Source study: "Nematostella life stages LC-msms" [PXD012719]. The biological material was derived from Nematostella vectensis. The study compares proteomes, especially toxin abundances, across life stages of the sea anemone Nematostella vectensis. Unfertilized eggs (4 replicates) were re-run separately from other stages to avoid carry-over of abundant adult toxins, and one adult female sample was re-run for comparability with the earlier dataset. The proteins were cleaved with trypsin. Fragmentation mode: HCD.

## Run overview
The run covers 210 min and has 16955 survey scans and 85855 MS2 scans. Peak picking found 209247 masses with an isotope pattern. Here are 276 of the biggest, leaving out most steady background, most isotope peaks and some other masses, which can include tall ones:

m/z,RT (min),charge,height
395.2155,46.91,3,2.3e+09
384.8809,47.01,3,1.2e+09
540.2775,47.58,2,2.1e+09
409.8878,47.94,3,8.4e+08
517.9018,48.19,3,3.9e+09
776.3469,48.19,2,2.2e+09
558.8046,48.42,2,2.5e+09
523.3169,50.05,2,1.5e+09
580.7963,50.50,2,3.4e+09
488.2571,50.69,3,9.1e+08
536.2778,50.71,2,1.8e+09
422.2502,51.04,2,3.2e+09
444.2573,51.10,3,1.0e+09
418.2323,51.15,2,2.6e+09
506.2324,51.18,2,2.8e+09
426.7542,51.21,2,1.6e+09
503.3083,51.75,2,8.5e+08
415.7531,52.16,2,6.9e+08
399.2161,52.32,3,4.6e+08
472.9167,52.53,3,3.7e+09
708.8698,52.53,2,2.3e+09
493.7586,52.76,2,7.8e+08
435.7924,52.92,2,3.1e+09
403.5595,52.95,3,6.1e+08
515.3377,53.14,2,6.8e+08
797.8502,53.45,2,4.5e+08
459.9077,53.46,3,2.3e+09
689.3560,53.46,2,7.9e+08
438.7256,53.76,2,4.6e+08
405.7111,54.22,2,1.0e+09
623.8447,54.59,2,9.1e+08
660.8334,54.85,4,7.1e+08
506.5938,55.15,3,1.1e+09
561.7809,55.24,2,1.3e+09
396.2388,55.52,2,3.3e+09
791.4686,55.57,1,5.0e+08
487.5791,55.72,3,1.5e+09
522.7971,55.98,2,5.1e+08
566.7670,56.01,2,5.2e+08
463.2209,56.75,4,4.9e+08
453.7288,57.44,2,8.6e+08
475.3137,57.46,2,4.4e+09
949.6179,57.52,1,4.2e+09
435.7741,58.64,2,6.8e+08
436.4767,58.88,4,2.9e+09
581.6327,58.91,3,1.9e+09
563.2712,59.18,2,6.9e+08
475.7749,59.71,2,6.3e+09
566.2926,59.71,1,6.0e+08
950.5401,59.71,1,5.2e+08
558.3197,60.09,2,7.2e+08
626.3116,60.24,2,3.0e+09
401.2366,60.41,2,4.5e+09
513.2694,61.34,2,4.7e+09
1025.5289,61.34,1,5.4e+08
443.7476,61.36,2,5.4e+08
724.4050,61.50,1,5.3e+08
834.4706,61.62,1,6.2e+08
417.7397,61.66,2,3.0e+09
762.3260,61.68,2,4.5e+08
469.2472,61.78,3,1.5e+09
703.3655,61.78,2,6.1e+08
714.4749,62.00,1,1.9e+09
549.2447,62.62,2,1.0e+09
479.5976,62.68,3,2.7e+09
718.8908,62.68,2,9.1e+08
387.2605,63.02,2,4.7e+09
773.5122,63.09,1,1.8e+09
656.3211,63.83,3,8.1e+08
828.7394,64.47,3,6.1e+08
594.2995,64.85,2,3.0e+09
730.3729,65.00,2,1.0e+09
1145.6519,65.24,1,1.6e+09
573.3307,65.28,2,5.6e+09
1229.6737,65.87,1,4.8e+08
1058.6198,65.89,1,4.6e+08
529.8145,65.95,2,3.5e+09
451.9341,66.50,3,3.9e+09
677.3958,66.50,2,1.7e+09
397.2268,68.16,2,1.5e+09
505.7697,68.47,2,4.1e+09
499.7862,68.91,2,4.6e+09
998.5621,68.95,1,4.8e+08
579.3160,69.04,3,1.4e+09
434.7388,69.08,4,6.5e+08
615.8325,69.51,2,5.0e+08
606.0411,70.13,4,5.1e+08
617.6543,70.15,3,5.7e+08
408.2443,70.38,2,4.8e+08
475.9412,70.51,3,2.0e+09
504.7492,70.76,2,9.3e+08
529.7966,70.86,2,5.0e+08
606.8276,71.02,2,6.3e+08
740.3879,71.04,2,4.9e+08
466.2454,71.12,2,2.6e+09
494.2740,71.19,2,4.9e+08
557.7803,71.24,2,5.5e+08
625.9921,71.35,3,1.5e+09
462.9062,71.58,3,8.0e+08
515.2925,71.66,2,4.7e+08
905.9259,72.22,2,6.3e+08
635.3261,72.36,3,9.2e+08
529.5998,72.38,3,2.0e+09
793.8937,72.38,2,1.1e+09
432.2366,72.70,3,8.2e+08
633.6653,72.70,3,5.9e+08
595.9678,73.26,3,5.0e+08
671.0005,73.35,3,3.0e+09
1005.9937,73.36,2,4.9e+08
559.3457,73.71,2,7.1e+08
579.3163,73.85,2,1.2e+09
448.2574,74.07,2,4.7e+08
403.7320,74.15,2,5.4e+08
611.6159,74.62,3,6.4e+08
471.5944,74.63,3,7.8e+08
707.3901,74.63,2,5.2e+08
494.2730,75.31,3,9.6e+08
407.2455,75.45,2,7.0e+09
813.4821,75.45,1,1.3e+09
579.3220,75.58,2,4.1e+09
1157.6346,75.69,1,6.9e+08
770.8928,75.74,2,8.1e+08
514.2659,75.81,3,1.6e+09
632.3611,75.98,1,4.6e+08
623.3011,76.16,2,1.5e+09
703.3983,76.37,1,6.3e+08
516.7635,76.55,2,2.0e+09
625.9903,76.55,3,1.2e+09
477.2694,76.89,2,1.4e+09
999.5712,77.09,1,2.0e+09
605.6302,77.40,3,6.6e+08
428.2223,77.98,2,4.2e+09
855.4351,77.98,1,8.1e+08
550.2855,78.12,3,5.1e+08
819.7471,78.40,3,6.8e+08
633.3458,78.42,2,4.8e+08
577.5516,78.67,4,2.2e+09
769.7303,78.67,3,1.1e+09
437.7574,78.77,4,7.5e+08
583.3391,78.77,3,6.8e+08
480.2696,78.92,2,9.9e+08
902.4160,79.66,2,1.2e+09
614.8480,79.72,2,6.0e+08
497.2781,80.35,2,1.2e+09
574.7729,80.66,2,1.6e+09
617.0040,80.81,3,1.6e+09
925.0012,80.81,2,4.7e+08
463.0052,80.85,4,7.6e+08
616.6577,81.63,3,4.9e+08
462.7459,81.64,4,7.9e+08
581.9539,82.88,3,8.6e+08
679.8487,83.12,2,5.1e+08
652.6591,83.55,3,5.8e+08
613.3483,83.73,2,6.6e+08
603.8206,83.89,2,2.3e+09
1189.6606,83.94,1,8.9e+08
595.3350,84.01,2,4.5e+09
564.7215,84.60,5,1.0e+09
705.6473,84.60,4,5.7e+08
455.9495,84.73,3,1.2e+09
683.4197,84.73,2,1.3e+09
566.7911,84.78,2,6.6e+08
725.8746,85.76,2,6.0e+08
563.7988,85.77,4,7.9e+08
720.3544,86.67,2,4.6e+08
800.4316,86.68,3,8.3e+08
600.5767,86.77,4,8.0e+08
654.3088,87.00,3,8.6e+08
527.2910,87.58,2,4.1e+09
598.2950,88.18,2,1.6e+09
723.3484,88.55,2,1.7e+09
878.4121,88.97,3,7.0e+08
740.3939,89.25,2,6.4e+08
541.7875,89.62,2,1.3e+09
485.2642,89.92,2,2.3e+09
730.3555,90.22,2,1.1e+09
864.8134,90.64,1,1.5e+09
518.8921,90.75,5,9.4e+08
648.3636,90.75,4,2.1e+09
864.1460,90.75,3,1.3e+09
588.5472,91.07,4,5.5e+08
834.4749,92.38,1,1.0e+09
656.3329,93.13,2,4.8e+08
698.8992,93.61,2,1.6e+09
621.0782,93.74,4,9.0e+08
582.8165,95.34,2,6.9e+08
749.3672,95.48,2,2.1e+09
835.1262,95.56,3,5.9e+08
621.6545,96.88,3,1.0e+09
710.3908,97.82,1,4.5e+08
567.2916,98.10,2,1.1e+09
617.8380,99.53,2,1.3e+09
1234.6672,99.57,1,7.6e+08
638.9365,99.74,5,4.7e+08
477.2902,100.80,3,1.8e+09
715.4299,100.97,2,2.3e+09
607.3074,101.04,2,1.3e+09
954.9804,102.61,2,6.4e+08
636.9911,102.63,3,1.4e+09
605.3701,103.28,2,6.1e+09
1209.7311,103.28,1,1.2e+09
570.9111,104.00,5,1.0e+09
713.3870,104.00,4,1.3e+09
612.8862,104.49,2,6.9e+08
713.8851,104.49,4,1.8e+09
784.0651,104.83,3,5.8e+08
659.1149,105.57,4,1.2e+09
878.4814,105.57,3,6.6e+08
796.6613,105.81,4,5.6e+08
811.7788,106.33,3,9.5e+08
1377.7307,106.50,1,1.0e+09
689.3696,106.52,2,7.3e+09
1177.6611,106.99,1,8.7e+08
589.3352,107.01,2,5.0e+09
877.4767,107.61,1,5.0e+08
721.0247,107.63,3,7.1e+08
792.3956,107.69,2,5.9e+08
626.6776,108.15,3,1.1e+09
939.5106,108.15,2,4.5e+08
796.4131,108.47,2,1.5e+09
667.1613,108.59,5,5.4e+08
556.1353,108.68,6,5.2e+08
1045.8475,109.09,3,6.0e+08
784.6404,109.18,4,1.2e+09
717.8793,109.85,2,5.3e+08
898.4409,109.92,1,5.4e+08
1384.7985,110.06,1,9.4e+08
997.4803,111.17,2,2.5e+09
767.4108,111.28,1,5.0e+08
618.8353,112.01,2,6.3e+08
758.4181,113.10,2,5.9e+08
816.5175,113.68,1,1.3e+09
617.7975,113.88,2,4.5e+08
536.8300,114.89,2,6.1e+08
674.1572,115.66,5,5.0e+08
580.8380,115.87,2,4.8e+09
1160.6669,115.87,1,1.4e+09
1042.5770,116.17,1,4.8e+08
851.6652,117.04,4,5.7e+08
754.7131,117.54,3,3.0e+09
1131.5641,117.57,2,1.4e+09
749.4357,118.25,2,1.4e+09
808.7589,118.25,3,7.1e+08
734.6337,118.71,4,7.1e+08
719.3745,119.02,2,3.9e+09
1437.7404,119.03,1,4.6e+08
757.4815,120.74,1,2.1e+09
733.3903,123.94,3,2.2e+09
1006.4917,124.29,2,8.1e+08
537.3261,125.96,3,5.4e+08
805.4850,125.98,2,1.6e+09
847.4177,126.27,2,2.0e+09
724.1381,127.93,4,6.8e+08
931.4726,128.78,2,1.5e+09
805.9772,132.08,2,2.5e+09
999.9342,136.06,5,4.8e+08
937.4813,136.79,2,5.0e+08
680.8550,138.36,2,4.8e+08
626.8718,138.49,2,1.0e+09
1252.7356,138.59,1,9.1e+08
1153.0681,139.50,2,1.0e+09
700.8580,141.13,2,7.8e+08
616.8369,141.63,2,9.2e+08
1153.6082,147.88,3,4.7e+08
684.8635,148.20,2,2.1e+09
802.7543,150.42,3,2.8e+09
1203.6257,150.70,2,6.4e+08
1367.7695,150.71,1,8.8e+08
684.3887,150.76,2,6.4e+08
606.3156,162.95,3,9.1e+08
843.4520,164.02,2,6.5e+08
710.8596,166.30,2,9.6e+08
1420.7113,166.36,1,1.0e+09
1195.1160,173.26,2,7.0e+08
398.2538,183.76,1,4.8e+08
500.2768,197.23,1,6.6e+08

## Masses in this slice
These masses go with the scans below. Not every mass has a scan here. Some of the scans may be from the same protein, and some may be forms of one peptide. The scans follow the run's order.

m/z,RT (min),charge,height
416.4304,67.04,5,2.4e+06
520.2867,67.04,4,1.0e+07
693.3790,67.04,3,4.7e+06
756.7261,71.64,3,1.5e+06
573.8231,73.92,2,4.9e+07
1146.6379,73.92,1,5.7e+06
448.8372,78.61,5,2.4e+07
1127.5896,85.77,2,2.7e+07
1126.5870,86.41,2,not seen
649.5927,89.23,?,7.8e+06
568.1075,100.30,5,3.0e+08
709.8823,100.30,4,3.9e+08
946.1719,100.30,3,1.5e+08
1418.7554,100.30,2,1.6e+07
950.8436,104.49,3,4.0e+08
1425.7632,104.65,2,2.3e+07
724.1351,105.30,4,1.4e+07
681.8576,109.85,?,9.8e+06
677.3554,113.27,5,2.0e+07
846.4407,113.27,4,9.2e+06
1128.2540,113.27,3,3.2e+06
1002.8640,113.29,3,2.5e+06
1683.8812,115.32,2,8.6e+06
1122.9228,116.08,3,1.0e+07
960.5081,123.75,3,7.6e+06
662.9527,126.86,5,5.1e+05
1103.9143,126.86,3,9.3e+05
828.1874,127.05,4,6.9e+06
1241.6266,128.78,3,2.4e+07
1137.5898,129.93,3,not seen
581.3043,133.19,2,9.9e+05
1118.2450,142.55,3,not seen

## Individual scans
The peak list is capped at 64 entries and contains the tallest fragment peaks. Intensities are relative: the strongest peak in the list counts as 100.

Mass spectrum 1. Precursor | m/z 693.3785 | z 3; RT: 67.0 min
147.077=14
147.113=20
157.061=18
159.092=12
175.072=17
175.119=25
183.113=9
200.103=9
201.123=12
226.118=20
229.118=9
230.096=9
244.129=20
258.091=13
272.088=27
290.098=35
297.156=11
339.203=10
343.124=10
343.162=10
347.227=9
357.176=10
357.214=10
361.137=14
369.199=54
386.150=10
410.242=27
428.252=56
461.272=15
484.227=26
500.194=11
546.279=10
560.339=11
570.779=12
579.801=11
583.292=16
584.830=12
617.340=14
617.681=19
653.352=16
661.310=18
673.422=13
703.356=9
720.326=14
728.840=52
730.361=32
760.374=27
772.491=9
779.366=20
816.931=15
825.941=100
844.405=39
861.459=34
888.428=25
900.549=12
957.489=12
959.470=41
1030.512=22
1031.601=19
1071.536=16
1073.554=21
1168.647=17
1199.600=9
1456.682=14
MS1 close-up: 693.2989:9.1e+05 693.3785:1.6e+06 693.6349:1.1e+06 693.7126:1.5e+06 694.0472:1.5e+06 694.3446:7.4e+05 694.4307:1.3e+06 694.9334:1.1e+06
Leading candidate: LDKAPTFHHMQVLVNTVK
Estimated probability: 99%
Not ruled out: none in contention
Fragment assignments: 147.11 y1, 347.23 y3, 461.27 y4, 560.34 y5, 673.42 y6, 772.49 y7, 900.55 y8, 1031.60 y9, 1168.65 y10, 584.83 y10^2+, 653.35 y11^2+, 825.94 y14^2+, 861.46 y15^2+, 617.34 y16^3+, 229.12 b2, 357.21 b3, 428.25 b4, 703.36 b12^2+, 816.93 y14-H2O^2+, 339.20 b3-H2O, 410.24 b4-H2O, 1030.51 b9-NH3, 201.12 a2

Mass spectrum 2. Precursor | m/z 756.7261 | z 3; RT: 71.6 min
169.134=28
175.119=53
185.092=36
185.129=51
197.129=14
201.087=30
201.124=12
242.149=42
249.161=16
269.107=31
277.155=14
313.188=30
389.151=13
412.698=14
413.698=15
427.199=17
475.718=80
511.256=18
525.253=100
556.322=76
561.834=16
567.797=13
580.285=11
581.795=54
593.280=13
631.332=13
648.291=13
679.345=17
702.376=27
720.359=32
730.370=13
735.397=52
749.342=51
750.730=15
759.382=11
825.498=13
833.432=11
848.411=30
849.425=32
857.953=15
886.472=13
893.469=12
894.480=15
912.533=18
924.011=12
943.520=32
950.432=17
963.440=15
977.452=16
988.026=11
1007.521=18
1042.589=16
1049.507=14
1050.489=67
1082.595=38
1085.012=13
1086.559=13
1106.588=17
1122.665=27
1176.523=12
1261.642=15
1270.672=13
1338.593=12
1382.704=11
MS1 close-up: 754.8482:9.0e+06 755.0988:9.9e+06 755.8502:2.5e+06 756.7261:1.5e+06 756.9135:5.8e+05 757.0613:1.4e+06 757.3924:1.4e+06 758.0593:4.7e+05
Leading candidate: unassigned

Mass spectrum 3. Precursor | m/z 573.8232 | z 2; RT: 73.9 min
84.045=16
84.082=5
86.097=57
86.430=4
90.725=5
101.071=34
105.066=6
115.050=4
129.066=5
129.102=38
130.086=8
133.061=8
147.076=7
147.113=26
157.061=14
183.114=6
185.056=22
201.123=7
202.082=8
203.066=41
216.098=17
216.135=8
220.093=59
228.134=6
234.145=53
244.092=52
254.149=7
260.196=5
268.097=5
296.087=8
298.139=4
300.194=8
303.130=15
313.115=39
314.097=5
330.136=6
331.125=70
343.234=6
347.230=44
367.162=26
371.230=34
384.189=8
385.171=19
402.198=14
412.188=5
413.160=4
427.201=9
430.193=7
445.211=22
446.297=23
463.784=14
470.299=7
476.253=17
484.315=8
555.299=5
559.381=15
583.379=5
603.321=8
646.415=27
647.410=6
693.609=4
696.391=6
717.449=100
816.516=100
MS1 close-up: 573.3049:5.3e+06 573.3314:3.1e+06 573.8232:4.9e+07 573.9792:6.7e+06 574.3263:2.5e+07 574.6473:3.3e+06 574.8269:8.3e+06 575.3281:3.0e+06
Leading candidate: SN(deam)QVASLVISK
Estimated probability: 95%
Not ruled out: none in contention
Fragment assignments: 147.11 y1, 234.15 y2, 347.23 y3, 446.30 y4, 559.38 y5, 646.42 y6, 717.45 y7, 816.52 y8, 203.07 b2, 331.13 b3, 430.19 b4, 129.10 y1-H2O, 130.09 y1-NH3, 216.14 y2-H2O, 463.78 y9-H2O^2+, 185.06 b2-H2O, 313.12 b3-H2O, 314.10 b3-NH3, 303.13 a3, 402.20 a4, 183.11 SL-H2O internal, 201.12 SL internal, 216.10 N(deam)Q-CO internal, 228.13 QV internal, 244.09 N(deam)Q internal, 300.19 SLV internal, 371.23 VASL internal, 84.05 imm Q-NH3, 84.08 imm K-NH3, 86.10 imm L/I, 101.07 imm Q

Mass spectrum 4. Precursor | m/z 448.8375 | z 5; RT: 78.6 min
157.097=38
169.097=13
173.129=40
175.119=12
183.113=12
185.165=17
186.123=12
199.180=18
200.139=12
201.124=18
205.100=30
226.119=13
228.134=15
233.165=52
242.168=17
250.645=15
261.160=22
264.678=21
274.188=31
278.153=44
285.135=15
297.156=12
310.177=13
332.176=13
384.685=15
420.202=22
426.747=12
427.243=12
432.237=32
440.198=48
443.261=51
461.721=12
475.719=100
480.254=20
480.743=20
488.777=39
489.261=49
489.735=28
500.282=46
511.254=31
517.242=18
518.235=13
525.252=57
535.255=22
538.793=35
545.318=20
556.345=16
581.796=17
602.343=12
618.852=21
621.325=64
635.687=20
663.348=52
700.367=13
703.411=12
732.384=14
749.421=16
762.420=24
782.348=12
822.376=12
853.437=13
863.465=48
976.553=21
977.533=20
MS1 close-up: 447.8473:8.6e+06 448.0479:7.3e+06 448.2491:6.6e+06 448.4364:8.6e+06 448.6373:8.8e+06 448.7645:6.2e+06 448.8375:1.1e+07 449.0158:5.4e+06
Leading candidate: APTFHHMQVLVNTVKQEMK isolated at M+2
Estimated probability: 99%
Not ruled out: none in contention
Fragment assignments: 278.15 y2, 535.26 y4, 663.35 y5, 332.18 y5^2+, 762.42 y6, 863.47 y7, 432.24 y7^2+, 489.26 y8^2+, 538.79 y9^2+, 169.10 b2, 822.38 b7, 475.72 b8^2+, 525.25 b9^2+, 581.80 b10^2+, 517.24 y4-H2O, 518.24 y4-NH3, 480.25 y8-H2O^2+, 480.74 y8-NH3^2+, 443.26 NTVK internal

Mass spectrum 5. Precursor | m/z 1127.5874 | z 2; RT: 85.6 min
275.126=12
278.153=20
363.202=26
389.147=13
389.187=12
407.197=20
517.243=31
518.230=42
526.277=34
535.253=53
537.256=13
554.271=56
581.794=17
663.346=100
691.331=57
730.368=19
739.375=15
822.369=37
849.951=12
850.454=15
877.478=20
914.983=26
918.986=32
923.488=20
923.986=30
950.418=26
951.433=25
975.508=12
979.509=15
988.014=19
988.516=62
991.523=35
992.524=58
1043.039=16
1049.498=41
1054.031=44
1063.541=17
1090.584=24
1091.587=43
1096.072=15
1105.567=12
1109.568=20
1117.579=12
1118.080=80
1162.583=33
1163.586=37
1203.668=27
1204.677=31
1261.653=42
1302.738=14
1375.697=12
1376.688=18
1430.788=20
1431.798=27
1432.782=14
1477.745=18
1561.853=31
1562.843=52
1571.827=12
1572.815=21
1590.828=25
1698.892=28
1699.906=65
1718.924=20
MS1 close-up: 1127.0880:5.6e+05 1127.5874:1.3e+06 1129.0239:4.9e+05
Leading candidate: APTFHHMQVLVNTVKQEM(ox)K
Estimated probability: 90%
Not ruled out: none in contention
Fragment assignments: 1432.78 y12, 554.27 b5, 691.33 b6, 822.37 b7, 1049.50 b9, 1162.58 b10, 581.79 b10^2+, 1261.65 b11, 1375.70 b12, 730.37 b13-NH3^2+, 526.28 a5, 1163.59 b10 isotope

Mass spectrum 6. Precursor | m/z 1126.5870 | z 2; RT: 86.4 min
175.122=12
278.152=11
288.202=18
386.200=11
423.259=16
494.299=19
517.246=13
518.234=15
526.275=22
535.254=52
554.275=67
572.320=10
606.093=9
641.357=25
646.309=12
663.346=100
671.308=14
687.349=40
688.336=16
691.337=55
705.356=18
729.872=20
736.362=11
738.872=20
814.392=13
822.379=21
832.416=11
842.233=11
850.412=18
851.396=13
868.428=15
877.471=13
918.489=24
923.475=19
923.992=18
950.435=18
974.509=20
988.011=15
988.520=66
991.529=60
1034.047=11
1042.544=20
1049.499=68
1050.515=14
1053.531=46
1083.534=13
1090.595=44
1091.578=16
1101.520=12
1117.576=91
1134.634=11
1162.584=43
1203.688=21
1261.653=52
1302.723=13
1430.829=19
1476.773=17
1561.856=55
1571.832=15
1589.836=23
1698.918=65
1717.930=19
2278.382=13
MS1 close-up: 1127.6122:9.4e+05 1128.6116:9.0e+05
Leading candidate: no confident match

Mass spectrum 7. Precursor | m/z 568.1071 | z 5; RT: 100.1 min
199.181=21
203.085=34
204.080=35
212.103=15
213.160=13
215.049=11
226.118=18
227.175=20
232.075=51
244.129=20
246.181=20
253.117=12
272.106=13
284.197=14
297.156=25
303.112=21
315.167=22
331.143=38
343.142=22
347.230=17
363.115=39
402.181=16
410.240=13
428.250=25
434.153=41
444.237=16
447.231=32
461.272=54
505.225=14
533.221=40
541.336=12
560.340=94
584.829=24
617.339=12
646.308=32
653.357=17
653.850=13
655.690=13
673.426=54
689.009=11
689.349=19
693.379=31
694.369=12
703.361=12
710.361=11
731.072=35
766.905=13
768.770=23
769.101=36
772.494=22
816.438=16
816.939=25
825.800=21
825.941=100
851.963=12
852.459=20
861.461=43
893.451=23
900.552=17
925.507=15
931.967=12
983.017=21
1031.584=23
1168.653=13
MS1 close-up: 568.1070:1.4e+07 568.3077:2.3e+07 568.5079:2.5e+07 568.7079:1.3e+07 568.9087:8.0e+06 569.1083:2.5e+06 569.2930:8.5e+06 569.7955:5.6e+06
Compared with scan 1, this peptide measures about 758.39 Da heavier. Recurring here: that scan's y8, y9, y10, y10^2+, y11^2+, y14^2+, y15^2+ and y16^3+.
Leading candidate: MAC(cam)AVLLLDKAPTFHHMQVLVNTVK
Estimated probability: 99%
Not ruled out: none in contention
Fragment assignments: 246.18 y2, 347.23 y3, 461.27 y4, 560.34 y5, 673.43 y6, 772.49 y7, 900.55 y8, 1031.58 y9, 1168.65 y10, 584.83 y10^2+, 653.36 y11^2+, 825.94 y14^2+, 861.46 y15^2+, 925.51 y16^2+, 617.34 y16^3+, 983.02 y17^2+, 655.69 y17^3+, 693.38 y18^3+, 731.07 y19^3+, 768.77 y20^3+, 203.09 b2, 363.12 b3, 434.15 b4, 533.22 b5, 646.31 b6, 689.01 b18^3+, 816.94 y14-H2O^2+, 852.46 y15-H2O^2+, 505.23 a5, 199.18 LL-CO internal, 204.08 AC(cam)-CO internal, 213.16 VL internal, 227.18 LL internal, 232.08 AC(cam) internal, 244.13 DK internal, 284.20 AVL internal, 303.11 AC(cam)A internal, 315.17 DKA internal, 331.14 C(cam)AV internal, 402.18 AC(cam)AV internal, 428.25 LDKA internal, 689.35 b18^3+ isotope, 769.10 y20^3+ isotope

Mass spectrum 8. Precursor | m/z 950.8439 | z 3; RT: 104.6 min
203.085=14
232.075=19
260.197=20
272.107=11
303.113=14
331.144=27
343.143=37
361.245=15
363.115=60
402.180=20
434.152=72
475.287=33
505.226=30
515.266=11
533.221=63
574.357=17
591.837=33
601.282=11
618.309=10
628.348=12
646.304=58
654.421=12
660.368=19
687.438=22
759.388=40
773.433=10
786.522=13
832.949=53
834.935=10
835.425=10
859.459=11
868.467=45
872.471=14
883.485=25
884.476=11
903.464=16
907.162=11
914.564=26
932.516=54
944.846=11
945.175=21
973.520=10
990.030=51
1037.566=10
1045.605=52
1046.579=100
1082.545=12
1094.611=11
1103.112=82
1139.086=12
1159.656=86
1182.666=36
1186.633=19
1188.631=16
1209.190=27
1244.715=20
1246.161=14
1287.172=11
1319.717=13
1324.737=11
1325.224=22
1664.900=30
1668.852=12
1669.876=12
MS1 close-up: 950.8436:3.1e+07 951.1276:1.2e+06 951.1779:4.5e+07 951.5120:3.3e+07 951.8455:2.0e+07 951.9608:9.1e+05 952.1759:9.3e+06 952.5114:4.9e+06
Leading candidate: none found

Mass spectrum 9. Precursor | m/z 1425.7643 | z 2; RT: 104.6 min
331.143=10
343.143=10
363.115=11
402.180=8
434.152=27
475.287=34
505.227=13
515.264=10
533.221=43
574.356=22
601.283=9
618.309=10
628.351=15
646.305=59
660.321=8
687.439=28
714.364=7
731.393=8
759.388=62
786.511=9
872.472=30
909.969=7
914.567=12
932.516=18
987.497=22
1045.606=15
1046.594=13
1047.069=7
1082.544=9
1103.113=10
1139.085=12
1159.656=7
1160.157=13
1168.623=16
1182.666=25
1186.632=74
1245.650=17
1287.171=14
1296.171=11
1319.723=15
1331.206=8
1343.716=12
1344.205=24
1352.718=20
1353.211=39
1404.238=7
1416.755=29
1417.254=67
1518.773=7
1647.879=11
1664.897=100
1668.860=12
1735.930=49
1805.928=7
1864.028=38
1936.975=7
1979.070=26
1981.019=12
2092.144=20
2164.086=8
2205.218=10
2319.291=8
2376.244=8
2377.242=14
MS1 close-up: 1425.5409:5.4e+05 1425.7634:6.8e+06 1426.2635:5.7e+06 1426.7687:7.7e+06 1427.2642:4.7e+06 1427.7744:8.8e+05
Leading candidate: not identified

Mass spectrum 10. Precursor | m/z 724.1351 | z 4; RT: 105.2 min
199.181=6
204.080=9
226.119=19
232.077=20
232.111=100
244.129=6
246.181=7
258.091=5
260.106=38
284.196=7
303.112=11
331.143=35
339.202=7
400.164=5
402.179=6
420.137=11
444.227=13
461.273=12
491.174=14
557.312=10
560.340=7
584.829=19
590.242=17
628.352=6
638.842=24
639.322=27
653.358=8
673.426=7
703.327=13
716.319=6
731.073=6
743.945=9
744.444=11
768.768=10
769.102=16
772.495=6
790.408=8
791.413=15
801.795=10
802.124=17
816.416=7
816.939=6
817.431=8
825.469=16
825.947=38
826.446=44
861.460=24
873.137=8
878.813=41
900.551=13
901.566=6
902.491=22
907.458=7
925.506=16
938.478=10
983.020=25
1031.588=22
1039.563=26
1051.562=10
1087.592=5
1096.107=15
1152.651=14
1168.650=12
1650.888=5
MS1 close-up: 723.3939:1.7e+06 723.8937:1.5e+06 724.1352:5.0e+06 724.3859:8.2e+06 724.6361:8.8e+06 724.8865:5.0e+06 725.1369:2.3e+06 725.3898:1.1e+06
Leading candidate: (cam)-MAC(cam)AVLLLDKAPTFHHMQVLVNTVK
Estimated probability: 45%
Not ruled out: M(cam)AC(cam)AVLLLDKAPTFHHMQVLVNTVK (40%)
Same sequence; the site is what is uncertain.
Fragment assignments (first sequence): 246.18 y2, 461.27 y4, 560.34 y5, 673.43 y6, 772.50 y7, 900.55 y8, 1031.59 y9, 1168.65 y10, 584.83 y10^2+, 653.36 y11^2+, 1650.89 y14, 825.95 y14^2+, 861.46 y15^2+, 925.51 y16^2+, 983.02 y17^2+, 1039.56 y18^2+, 1096.11 y19^2+, 731.07 y19^3+, 1152.65 y20^2+, 768.77 y20^3+, 801.80 y21^3+, 825.47 y22^3+, 878.81 y23^3+, 902.49 y24^3+, 260.11 b2, 420.14 b3, 491.17 b4, 590.24 b5, 703.33 b6, 816.42 b7, 816.94 y14-H2O^2+, 817.43 y14-NH3^2+, 1087.59 y19-NH3^2+, 232.11 a2, 204.08 AC(cam)-CO internal, 232.08 AC(cam) internal, 244.13 DK internal, 284.20 AVL internal, 303.11 AC(cam)A internal, 331.14 C(cam)AV internal, 402.18 AC(cam)AV internal, 444.23 C(cam)AVL internal, 769.10 y20^3+ isotope, 802.12 y21^3+ isotope, 826.45 y14^2+ isotope

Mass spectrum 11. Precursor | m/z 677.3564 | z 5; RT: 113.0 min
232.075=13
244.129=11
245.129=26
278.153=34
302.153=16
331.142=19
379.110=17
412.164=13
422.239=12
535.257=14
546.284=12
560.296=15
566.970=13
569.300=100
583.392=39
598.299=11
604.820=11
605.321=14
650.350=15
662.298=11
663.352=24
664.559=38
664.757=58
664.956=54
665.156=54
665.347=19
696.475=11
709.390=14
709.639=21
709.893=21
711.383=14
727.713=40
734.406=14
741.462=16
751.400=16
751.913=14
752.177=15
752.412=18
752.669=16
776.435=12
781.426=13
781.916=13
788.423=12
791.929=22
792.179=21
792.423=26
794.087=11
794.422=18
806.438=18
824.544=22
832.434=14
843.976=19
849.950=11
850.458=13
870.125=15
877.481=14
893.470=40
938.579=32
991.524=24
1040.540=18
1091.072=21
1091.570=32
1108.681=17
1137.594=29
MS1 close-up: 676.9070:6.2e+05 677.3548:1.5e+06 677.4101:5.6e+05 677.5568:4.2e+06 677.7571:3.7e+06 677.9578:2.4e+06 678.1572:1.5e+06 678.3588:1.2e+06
Leading candidate: M(ox)AC(cam)AVLLLDKAPTFHHMQVLVNTVK(me)QEMK
Estimated probability: 65%
Not ruled out: none in contention
Fragment assignments: 278.15 y2, 535.26 y4, 776.44 y6, 877.48 y7, 991.52 y8, 781.43 y13^2+, 849.95 y14^2+, 566.97 y14^3+, 1091.07 y18^2+, 727.71 y18^3+, 751.40 y19^3+, 794.09 y20^3+, 832.43 y21^3+, 870.13 y22^3+, 379.11 b3, 662.30 b6, 650.35 b12^2+, 598.30 b6-CH4SO, 711.38 b7-CH4SO, 664.56 precursor-CH4SO^5+, 331.14 C(cam)AV internal, 664.76 precursor-CH4SO^5+ isotope, 664.96 precursor-CH4SO^5+ 2nd isotope, 665.16 precursor-CH4SO^5+ 3rd isotope, 794.42 y20^3+ isotope, 850.46 y14^2+ isotope, 1091.57 y18^2+ isotope

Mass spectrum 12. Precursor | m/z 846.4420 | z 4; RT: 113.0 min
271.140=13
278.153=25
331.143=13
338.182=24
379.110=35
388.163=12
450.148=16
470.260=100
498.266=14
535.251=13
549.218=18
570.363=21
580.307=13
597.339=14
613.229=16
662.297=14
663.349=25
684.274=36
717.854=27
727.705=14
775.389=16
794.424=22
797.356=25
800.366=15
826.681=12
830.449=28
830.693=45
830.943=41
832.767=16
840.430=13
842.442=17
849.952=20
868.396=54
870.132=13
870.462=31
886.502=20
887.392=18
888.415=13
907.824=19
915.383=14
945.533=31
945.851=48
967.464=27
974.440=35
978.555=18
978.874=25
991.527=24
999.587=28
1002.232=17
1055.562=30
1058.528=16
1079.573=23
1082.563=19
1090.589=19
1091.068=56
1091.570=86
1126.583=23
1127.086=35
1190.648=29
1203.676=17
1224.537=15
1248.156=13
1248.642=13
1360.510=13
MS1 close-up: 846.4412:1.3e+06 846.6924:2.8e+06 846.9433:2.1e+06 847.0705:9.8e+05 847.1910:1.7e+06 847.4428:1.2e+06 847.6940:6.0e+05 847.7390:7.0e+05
Leading candidate: M(ox)AC(cam)AVLLLDKAPTFHHMQVLVNTVK(me)QEMK
Estimated probability: 40%
Not ruled out: none in contention
Fragment assignments: 278.15 y2, 535.25 y4, 991.53 y8, 1090.59 y9, 1203.68 y10, 849.95 y14^2+, 1091.07 y18^2+, 727.71 y18^3+, 1126.58 y19^2+, 1190.65 y20^2+, 1248.16 y21^2+, 870.13 y22^3+, 907.82 y23^3+, 945.53 y24^3+, 978.56 y25^3+, 1002.23 y26^3+, 1055.56 y27^3+, 379.11 b3, 450.15 b4, 549.22 b5, 662.30 b6, 775.39 b7, 1079.57 b28^3+, 1082.56 y18-NH3^2+, 870.46 b8-H2O, 830.45 precursor-CH4SO^4+, 331.14 C(cam)AV internal, 830.69 precursor-CH4SO^4+ isotope, 830.94 precursor-CH4SO^4+ 2nd isotope, 1091.57 y18^2+ isotope, 1127.09 y19^2+ isotope

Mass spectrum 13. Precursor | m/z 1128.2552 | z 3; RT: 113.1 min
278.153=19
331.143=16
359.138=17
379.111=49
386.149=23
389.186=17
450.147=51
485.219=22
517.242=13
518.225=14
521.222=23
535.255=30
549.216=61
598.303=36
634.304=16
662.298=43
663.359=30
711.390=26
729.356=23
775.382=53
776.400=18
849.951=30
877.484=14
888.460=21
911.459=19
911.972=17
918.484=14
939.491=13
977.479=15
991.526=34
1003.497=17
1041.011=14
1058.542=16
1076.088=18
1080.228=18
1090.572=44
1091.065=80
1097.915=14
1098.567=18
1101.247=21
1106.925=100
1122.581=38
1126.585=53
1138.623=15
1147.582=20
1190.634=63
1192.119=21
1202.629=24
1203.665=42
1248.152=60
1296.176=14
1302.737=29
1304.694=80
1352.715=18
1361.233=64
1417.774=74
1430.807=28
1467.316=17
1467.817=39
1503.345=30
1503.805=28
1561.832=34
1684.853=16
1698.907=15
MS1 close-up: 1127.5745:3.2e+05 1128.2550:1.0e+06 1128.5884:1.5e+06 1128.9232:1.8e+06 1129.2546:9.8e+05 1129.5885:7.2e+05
Leading candidate: M(ox)AC(cam)AVLLLDKAPTFHHMQVLVNTVK(me)QEMK
Estimated probability: 75%
Not ruled out: none in contention
Fragment assignments: 278.15 y2, 535.26 y4, 877.48 y7, 991.53 y8, 1203.67 y10, 1302.74 y11, 1430.81 y12, 1561.83 y13, 1698.91 y14, 849.95 y14^2+, 918.48 y15^2+, 1091.07 y18^2+, 1126.59 y19^2+, 1190.63 y20^2+, 1248.15 y21^2+, 1304.69 y22^2+, 1361.23 y23^2+, 1417.77 y24^2+, 1467.32 y25^2+, 379.11 b3, 450.15 b4, 549.22 b5, 662.30 b6, 775.38 b7, 888.46 b8, 1003.50 b9, 1202.63 b11, 1684.85 b15, 911.46 b16^2+, 1041.01 b18^2+, 389.19 y3-H2O, 517.24 y4-H2O, 518.23 y4-NH3, 1296.18 y22-NH3^2+, 1352.72 y23-NH3^2+, 386.15 b4-CH4SO, 485.22 b5-CH4SO, 598.30 b6-CH4SO, 711.39 b7-CH4SO, 939.49 b9-CH4SO, 1138.62 b11-CH4SO, 521.22 a5, 634.30 a6, 1106.93 precursor-CH4SO^3+, 1122.58 precursor-NH3^3+, 331.14 C(cam)AV internal, 1467.82 y25^2+ isotope

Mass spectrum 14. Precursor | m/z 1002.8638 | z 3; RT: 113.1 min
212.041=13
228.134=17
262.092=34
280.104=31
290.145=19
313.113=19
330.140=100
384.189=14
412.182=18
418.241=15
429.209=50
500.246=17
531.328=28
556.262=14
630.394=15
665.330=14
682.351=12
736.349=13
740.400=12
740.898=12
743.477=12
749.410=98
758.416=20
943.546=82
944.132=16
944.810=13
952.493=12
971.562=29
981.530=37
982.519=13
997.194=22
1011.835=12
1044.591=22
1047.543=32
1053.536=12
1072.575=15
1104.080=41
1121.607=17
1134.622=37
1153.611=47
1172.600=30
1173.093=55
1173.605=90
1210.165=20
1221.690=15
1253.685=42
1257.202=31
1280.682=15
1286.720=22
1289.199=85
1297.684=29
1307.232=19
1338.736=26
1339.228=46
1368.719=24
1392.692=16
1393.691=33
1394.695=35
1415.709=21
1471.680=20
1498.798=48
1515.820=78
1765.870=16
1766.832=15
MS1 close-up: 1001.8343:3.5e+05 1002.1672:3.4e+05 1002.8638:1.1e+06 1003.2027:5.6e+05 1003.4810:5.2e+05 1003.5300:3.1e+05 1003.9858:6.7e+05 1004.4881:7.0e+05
Leading candidate: SNQVASLVISKLSYM(ox)AYYNNLVLKDR isolated at M+1
Estimated probability: 99%
Not ruled out: none in contention
Fragment assignments: 290.15 y2, 418.24 y3, 531.33 y4, 630.39 y5, 743.48 y6, 971.56 y8, 1134.62 y9, 1297.68 y10, 1368.72 y11, 1765.87 y14, 1047.54 y17^2+, 1104.08 y18^2+, 1153.61 y19^2+, 1210.17 y20^2+, 1253.69 y21^2+, 1289.20 y22^2+, 1338.74 y23^2+, 330.14 b3, 429.21 b4, 500.25 b5, 1280.68 y10-NH3, 1121.61 y19-CH4SO^2+, 313.11 b3-NH3, 412.18 b4-NH3, 682.35 b7-H2O, 981.53 b10-H2O, 982.52 b10-NH3, 228.13 QV internal, 1339.23 y23^2+ isotope

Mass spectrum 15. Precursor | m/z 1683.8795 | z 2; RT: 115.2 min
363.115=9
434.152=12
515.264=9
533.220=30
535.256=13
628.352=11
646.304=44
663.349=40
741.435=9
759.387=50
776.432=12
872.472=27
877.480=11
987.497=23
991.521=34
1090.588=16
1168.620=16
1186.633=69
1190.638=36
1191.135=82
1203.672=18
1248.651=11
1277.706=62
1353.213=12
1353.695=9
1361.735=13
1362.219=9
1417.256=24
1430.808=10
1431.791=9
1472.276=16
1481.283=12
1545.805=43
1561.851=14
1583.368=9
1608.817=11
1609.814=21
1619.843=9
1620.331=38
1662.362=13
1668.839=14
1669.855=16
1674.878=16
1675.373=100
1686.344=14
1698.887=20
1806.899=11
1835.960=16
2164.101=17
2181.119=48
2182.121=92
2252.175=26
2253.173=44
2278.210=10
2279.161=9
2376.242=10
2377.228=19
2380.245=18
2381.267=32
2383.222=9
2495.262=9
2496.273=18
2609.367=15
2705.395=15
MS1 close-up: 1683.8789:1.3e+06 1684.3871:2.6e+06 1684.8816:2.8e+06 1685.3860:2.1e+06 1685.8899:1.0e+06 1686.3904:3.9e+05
Leading candidate: MAC(cam)AVLLLDKAPTFHHMQVLVNTVK(me)QEMK
Estimated probability: 40%
Not ruled out: none in contention
Fragment assignments: 535.26 y4, 776.43 y6, 877.48 y7, 991.52 y8, 1090.59 y9, 1203.67 y10, 1430.81 y12, 1561.85 y13, 1698.89 y14, 1835.96 y15, 2181.12 y18, 2252.18 y19, 2380.25 y20, 1190.64 y20^2+, 2495.26 y21, 363.12 b3, 434.15 b4, 533.22 b5, 646.30 b6, 759.39 b7, 872.47 b8, 987.50 b9, 1186.63 b11, 1668.84 b15, 2164.10 b19, 2376.24 b21, 1168.62 b11-H2O, 1472.28 b26-NH3^2+, 1674.88 precursor-H2O^2+, 1675.37 precursor-NH3^2+, 1191.14 y20^2+ isotope, 1669.86 b15 isotope, 2182.12 y18 isotope, 2253.17 y19 isotope, 2377.23 b21 isotope, 2381.27 y20 isotope, 2496.27 y21 isotope

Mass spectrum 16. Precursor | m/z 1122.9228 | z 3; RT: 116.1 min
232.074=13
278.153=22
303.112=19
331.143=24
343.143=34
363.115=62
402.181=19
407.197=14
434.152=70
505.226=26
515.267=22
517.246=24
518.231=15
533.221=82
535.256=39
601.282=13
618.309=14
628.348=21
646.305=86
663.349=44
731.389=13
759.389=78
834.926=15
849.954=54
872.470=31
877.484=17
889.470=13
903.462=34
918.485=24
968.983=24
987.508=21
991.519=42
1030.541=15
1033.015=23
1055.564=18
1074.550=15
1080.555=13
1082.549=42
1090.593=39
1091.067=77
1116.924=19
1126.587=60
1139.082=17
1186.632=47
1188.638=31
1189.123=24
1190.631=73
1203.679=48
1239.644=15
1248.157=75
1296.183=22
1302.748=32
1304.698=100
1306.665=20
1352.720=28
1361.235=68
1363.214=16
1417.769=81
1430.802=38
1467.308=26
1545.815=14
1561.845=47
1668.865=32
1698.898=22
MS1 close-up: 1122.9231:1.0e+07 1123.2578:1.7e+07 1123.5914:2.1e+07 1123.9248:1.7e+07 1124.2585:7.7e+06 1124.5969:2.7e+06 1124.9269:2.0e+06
Leading candidate: MAC(cam)AVLLLDKAPTFHHMQVLVNTVK(me)QEMK
Estimated probability: 45%
Not ruled out: none in contention
Fragment assignments: 278.15 y2, 407.20 y3, 535.26 y4, 877.48 y7, 991.52 y8, 1090.59 y9, 1203.68 y10, 1302.75 y11, 1430.80 y12, 1561.85 y13, 1698.90 y14, 849.95 y14^2+, 918.49 y15^2+, 1091.07 y18^2+, 1126.59 y19^2+, 1190.63 y20^2+, 1248.16 y21^2+, 1304.70 y22^2+, 1361.24 y23^2+, 1417.77 y24^2+, 1467.31 y25^2+, 1055.56 y27^3+, 363.12 b3, 434.15 b4, 533.22 b5, 646.31 b6, 759.39 b7, 872.47 b8, 987.51 b9, 1186.63 b11, 1668.87 b15, 834.93 b15^2+, 903.46 b16^2+, 968.98 b17^2+, 1033.02 b18^2+, 1082.55 b19^2+, 1139.08 b20^2+, 1188.64 b21^2+, 1296.18 b23^2+, 517.25 y4-H2O, 518.23 y4-NH3, 1239.64 y21-NH3^2+, 1352.72 y23-NH3^2+, 505.23 a5, 618.31 a6, 731.39 a7, 1116.92 precursor-H2O^3+, 232.07 AC(cam) internal, 303.11 AC(cam)A internal, 331.14 C(cam)AV internal, 402.18 AC(cam)AV internal

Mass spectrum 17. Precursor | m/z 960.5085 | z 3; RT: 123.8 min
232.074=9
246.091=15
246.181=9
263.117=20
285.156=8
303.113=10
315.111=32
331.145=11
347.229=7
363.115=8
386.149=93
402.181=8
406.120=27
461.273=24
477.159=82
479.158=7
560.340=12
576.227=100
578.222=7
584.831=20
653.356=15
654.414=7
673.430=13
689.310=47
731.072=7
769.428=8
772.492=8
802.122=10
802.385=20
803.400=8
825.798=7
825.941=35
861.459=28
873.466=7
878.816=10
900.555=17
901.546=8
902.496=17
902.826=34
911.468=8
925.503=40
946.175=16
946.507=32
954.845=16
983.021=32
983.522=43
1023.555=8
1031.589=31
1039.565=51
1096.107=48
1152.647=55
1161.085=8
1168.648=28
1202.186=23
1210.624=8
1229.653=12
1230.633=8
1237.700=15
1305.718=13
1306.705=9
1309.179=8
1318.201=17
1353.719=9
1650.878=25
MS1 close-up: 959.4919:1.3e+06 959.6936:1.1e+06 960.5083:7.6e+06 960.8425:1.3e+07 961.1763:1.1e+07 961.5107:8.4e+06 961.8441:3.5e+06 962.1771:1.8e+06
Relative to scan 7, this peptide measures about 43.00 Da heavier. Recurring here: that scan's y9, y10, y10^2+, y11^2+, y14^2+, y15^2+, y16^2+ and y17^2+. Shifted by that mass: that scan's b2 to 246.09, b3 to 406.12, b4 to 477.16, b5 to 576.23, b6 to 689.31.
Leading candidate: (carb)-MAC(cam)AVLLLDKAPTFHHMQVLVNTVK
Estimated probability: 80%
Not ruled out: none in contention
Fragment assignments: 246.18 y2, 347.23 y3, 461.27 y4, 560.34 y5, 673.43 y6, 772.49 y7, 900.56 y8, 1031.59 y9, 1168.65 y10, 584.83 y10^2+, 1305.72 y11, 653.36 y11^2+, 1650.88 y14, 825.94 y14^2+, 861.46 y15^2+, 925.50 y16^2+, 983.02 y17^2+, 1039.57 y18^2+, 1096.11 y19^2+, 1152.65 y20^2+, 1202.19 y21^2+, 1237.70 y22^2+, 878.82 y23^3+, 902.50 y24^3+, 246.09 b2, 406.12 b3, 477.16 b4, 576.23 b5, 689.31 b6, 232.07 AC(cam) internal, 303.11 AC(cam)A internal, 331.15 C(cam)AV internal, 402.18 AC(cam)AV internal, 902.83 y24^3+ isotope, 983.52 y17^2+ isotope

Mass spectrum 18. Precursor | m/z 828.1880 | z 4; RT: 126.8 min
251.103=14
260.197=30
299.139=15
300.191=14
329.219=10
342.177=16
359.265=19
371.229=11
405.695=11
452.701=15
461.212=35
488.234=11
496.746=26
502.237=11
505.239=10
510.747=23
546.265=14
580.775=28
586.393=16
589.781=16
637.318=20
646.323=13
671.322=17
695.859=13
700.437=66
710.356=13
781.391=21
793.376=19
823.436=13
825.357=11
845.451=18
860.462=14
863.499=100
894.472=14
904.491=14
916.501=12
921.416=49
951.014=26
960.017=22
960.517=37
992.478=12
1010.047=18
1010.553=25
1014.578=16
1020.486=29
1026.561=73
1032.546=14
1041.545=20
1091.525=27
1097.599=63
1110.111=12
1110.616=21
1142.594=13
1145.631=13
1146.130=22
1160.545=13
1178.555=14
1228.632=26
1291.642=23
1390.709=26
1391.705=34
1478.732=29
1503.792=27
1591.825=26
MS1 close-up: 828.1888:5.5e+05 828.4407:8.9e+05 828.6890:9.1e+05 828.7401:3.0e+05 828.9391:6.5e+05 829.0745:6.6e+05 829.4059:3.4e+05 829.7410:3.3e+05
Leading candidate: SYGQRSNQVASLVISKLSYMAYYNNLVLK
Estimated probability: 99%
Not ruled out: none in contention
Fragment assignments: 260.20 y2, 359.27 y3, 586.39 y5, 700.44 y6, 863.50 y7, 1026.56 y8, 1097.60 y9, 1228.63 y10, 1391.71 y11, 1478.73 y12, 1591.83 y13, 860.46 y14^2+, 960.52 y16^2+, 1010.05 y17^2+, 1110.11 y19^2+, 1145.63 y20^2+, 251.10 b2, 921.42 b8, 461.21 b8^2+, 1020.49 b9, 510.75 b9^2+, 1091.53 b10, 546.27 b10^2+, 1178.56 b11, 589.78 b11^2+, 1291.64 b12, 646.32 b12^2+, 1390.71 b13, 695.86 b13^2+, 1503.79 b14, 916.50 b17^2+, 960.02 b18^2+, 1041.55 b19^2+, 1142.59 b21^2+, 452.70 b8-NH3^2+, 502.24 b9-NH3^2+, 1160.55 b11-H2O, 580.78 b11-H2O^2+, 637.32 b12-H2O^2+, 951.01 b18-H2O^2+, 1032.55 b19-H2O^2+, 300.19 SLV internal, 329.22 ISK internal, 342.18 NQV internal, 371.23 VASL internal, 505.24 YNNL internal, 1010.55 y17^2+ isotope, 1110.62 y19^2+ isotope, 1146.13 y20^2+ isotope

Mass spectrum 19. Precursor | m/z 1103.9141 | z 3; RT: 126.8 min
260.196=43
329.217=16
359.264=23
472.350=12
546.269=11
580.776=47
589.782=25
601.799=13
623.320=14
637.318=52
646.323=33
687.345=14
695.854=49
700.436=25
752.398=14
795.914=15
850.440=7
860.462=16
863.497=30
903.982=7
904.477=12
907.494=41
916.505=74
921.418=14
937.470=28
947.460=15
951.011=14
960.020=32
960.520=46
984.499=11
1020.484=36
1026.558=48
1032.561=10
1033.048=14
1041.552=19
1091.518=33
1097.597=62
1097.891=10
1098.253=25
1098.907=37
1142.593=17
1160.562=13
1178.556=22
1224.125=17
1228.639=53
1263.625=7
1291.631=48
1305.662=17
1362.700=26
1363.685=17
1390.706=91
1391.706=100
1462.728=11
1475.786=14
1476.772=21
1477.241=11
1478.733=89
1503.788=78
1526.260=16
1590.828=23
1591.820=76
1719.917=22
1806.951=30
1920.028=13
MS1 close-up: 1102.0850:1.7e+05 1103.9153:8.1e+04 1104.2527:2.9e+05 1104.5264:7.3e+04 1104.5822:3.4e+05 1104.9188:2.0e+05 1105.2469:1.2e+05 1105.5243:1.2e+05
Same neutral mass as scan 18, at another charge and at about the same time. Recurring here: that scan's y8, y9, y10, y11, y12, y13, y14^2+ and y16^2+.
Leading candidate: SYGQRSNQVASLVISKLSYMAYYNNLVLK
Estimated probability: 99%
Not ruled out: none in contention
Fragment assignments: 260.20 y2, 359.26 y3, 472.35 y4, 700.44 y6, 863.50 y7, 1026.56 y8, 1097.60 y9, 1228.64 y10, 1391.71 y11, 1478.73 y12, 1591.82 y13, 1719.92 y14, 860.46 y14^2+, 1806.95 y15, 903.98 y15^2+, 1920.03 y16, 960.52 y16^2+, 921.42 b8, 1020.48 b9, 1091.52 b10, 546.27 b10^2+, 1178.56 b11, 589.78 b11^2+, 1291.63 b12, 646.32 b12^2+, 1390.71 b13, 695.85 b13^2+, 1503.79 b14, 752.40 b14^2+, 1590.83 b15, 795.91 b15^2+, 916.51 b17^2+, 960.02 b18^2+, 1041.55 b19^2+, 1142.59 b21^2+, 1224.13 b22^2+, 1305.66 b23^2+, 580.78 b11-H2O^2+, 637.32 b12-H2O^2+, 687.35 b13-NH3^2+, 907.49 b17-H2O^2+, 951.01 b18-H2O^2+, 1033.05 b19-NH3^2+, 329.22 ISK internal, 904.48 y15^2+ isotope

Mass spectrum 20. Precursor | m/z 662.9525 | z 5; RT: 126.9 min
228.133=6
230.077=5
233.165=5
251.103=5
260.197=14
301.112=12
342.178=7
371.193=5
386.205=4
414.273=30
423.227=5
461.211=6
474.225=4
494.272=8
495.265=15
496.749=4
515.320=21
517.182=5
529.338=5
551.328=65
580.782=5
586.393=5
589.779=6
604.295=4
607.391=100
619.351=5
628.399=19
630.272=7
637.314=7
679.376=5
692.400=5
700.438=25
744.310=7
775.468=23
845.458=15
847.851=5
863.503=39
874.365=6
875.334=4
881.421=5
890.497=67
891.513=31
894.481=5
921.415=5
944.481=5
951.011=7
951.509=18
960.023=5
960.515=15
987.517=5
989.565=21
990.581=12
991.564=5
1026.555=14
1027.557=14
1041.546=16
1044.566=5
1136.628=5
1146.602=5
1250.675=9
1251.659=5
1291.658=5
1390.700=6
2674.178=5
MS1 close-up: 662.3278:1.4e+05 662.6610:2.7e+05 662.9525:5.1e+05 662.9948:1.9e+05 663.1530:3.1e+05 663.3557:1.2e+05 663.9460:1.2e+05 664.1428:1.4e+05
Leading candidate: SYGQRSNQVASLVISKLSYMAYYNNLVLK isolated at M+1
Estimated probability: 90%
Not ruled out: none in contention
Fragment assignments: 260.20 y2, 586.39 y5, 700.44 y6, 863.50 y7, 1026.56 y8, 960.52 y16^2+, 251.10 b2, 921.42 b8, 461.21 b8^2+, 589.78 b11^2+, 1291.66 b12, 1390.70 b13, 960.02 b18^2+, 1041.55 b19^2+, 1136.63 y20-H2O^2+, 1250.68 y22-NH3^2+, 580.78 b11-H2O^2+, 637.31 b12-H2O^2+, 951.01 b18-H2O^2+, 951.51 b18-NH3^2+, 342.18 NQV internal, 386.21 QVAS internal, 1027.56 y8 isotope

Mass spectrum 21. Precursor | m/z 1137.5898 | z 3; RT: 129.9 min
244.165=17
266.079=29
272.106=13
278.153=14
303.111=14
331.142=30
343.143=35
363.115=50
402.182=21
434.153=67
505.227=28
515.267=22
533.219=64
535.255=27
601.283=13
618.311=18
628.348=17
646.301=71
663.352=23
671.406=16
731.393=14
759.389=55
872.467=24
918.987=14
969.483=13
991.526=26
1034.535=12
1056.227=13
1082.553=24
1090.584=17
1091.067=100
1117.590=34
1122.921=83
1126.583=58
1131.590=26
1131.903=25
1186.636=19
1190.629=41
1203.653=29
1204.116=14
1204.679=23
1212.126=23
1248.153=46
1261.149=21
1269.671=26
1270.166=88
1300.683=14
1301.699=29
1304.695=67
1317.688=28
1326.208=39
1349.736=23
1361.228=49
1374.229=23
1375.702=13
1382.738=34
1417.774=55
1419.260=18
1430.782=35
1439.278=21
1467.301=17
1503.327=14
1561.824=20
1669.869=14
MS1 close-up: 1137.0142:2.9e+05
Leading candidate: unassigned

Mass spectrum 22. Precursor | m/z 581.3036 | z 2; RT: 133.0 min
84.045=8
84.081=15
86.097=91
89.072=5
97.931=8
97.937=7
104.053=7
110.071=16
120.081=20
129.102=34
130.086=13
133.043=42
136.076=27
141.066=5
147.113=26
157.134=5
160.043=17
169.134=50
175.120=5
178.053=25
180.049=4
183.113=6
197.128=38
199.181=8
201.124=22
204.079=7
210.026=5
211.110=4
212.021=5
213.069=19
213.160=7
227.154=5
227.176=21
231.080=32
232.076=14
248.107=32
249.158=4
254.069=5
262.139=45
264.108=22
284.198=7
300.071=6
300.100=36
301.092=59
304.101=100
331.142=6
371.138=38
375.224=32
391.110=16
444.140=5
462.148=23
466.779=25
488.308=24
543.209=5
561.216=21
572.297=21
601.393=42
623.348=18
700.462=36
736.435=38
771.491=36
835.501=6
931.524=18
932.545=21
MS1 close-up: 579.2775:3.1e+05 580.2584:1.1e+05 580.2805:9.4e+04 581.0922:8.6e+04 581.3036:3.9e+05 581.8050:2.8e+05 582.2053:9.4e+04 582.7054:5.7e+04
Leading candidate: (fo)-MAC(cam)AVLLLDK
Estimated probability: 85%
Not ruled out: none in contention
Fragment assignments: 147.11 y1, 262.14 y2, 375.22 y3, 488.31 y4, 601.39 y5, 700.46 y6, 771.49 y7, 931.52 y8, 160.04 b1, 231.08 b2, 391.11 b3, 462.15 b4, 561.22 b5, 129.10 y1-H2O, 130.09 y1-NH3, 213.07 b2-H2O, 444.14 b4-H2O, 543.21 b5-H2O, 572.30 precursor-H2O^2+, 284.20 AVL internal, 331.14 C(cam)AV internal, 84.08 imm K-NH3, 86.10 imm L/I, 104.05 imm M, 133.04 imm C(cam)

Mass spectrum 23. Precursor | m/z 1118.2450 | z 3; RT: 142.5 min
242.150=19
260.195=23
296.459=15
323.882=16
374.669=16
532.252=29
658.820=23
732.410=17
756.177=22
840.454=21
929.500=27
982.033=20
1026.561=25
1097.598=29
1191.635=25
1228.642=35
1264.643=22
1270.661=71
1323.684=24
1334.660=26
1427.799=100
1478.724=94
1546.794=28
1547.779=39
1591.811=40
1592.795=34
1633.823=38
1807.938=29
Leading candidate: (carb)-SYGQRSNQVASLVISKLSYMAYYNNLVLK
Estimated probability: 35%
Not ruled out: none in contention
Fragment assignments: 260.20 y2, 1026.56 y8, 1097.60 y9, 1228.64 y10, 1478.72 y12, 1591.81 y13, 532.25 b9^2+, 1334.66 b12, 1546.79 b14, 1633.82 b15, 658.82 b12-H2O^2+, 929.50 b17-NH3^2+

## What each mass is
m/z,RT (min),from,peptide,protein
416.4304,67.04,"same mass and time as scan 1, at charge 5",LDKAPTFHHMQVLVNTVK,Vitellogenin (A7S177)
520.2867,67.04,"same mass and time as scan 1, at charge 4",LDKAPTFHHMQVLVNTVK,Vitellogenin (A7S177)
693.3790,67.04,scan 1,LDKAPTFHHMQVLVNTVK,Vitellogenin (A7S177)
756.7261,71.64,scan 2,unlabelled,-
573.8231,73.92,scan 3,SN(deam)QVASLVISK,Vitellogenin (A7S177)
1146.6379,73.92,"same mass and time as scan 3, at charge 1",SN(deam)QVASLVISK,Vitellogenin (A7S177)
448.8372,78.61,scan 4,APTFHHMQVLVNTVKQEMK isolated at M+2,Vitellogenin (A7S177)
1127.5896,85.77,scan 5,APTFHHMQVLVNTVKQEM(ox)K,Vitellogenin (A7S177)
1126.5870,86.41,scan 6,unlabelled,-
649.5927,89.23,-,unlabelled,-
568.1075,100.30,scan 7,MAC(cam)AVLLLDKAPTFHHMQVLVNTVK,Vitellogenin (A7S177)
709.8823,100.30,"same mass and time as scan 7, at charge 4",MAC(cam)AVLLLDKAPTFHHMQVLVNTVK,Vitellogenin (A7S177)
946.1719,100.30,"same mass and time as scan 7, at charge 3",MAC(cam)AVLLLDKAPTFHHMQVLVNTVK,Vitellogenin (A7S177)
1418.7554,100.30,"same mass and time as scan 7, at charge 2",MAC(cam)AVLLLDKAPTFHHMQVLVNTVK,Vitellogenin (A7S177)
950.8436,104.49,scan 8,unlabelled,-
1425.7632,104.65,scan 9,unlabelled,-
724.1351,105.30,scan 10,(cam)-MAC(cam)AVLLLDKAPTFHHMQVLVNTVK (site uncertain),Vitellogenin (A7S177)
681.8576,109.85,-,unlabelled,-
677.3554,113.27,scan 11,M(ox)AC(cam)AVLLLDKAPTFHHMQVLVNTVK(me)QEMK (uncertain),"Vitellogenin (A7S177), if the peptide is right"
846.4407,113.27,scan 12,M(ox)AC(cam)AVLLLDKAPTFHHMQVLVNTVK(me)QEMK (only a guess),"Vitellogenin (A7S177), if the peptide is right"
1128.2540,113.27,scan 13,M(ox)AC(cam)AVLLLDKAPTFHHMQVLVNTVK(me)QEMK (uncertain),"Vitellogenin (A7S177), if the peptide is right"
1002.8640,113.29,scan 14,SNQVASLVISKLSYM(ox)AYYNNLVLKDR isolated at M+1,Vitellogenin (A7S177)
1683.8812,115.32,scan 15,MAC(cam)AVLLLDKAPTFHHMQVLVNTVK(me)QEMK (only a guess),"Vitellogenin (A7S177), if the peptide is right"
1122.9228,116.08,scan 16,MAC(cam)AVLLLDKAPTFHHMQVLVNTVK(me)QEMK (only a guess),"Vitellogenin (A7S177), if the peptide is right"
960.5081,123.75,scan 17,(carb)-MAC(cam)AVLLLDKAPTFHHMQVLVNTVK (uncertain),"Vitellogenin (A7S177), if the peptide is right"
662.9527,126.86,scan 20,SYGQRSNQVASLVISKLSYMAYYNNLVLK isolated at M+1,Vitellogenin (A7S177)
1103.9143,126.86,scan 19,SYGQRSNQVASLVISKLSYMAYYNNLVLK,Vitellogenin (A7S177)
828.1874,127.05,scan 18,SYGQRSNQVASLVISKLSYMAYYNNLVLK,Vitellogenin (A7S177)
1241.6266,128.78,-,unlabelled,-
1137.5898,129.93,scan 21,unlabelled,-
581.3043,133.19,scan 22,(fo)-MAC(cam)AVLLLDK,Vitellogenin (A7S177)
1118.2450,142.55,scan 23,(carb)-SYGQRSNQVASLVISKLSYMAYYNNLVLK (only a guess),"Vitellogenin (A7S177), if the peptide is right"

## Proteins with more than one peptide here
- Scans 1, 3, 4, 5, 7, 10, 14, 18, 19, 20 and 22: 7 peptides of Vitellogenin (NEMVEDRAFT_v1g205229, A7S177). These scans cover residues 632-691 of its 1488 residues. Scans 11, 12, 13, 15, 16, 17 and 23 may belong here too.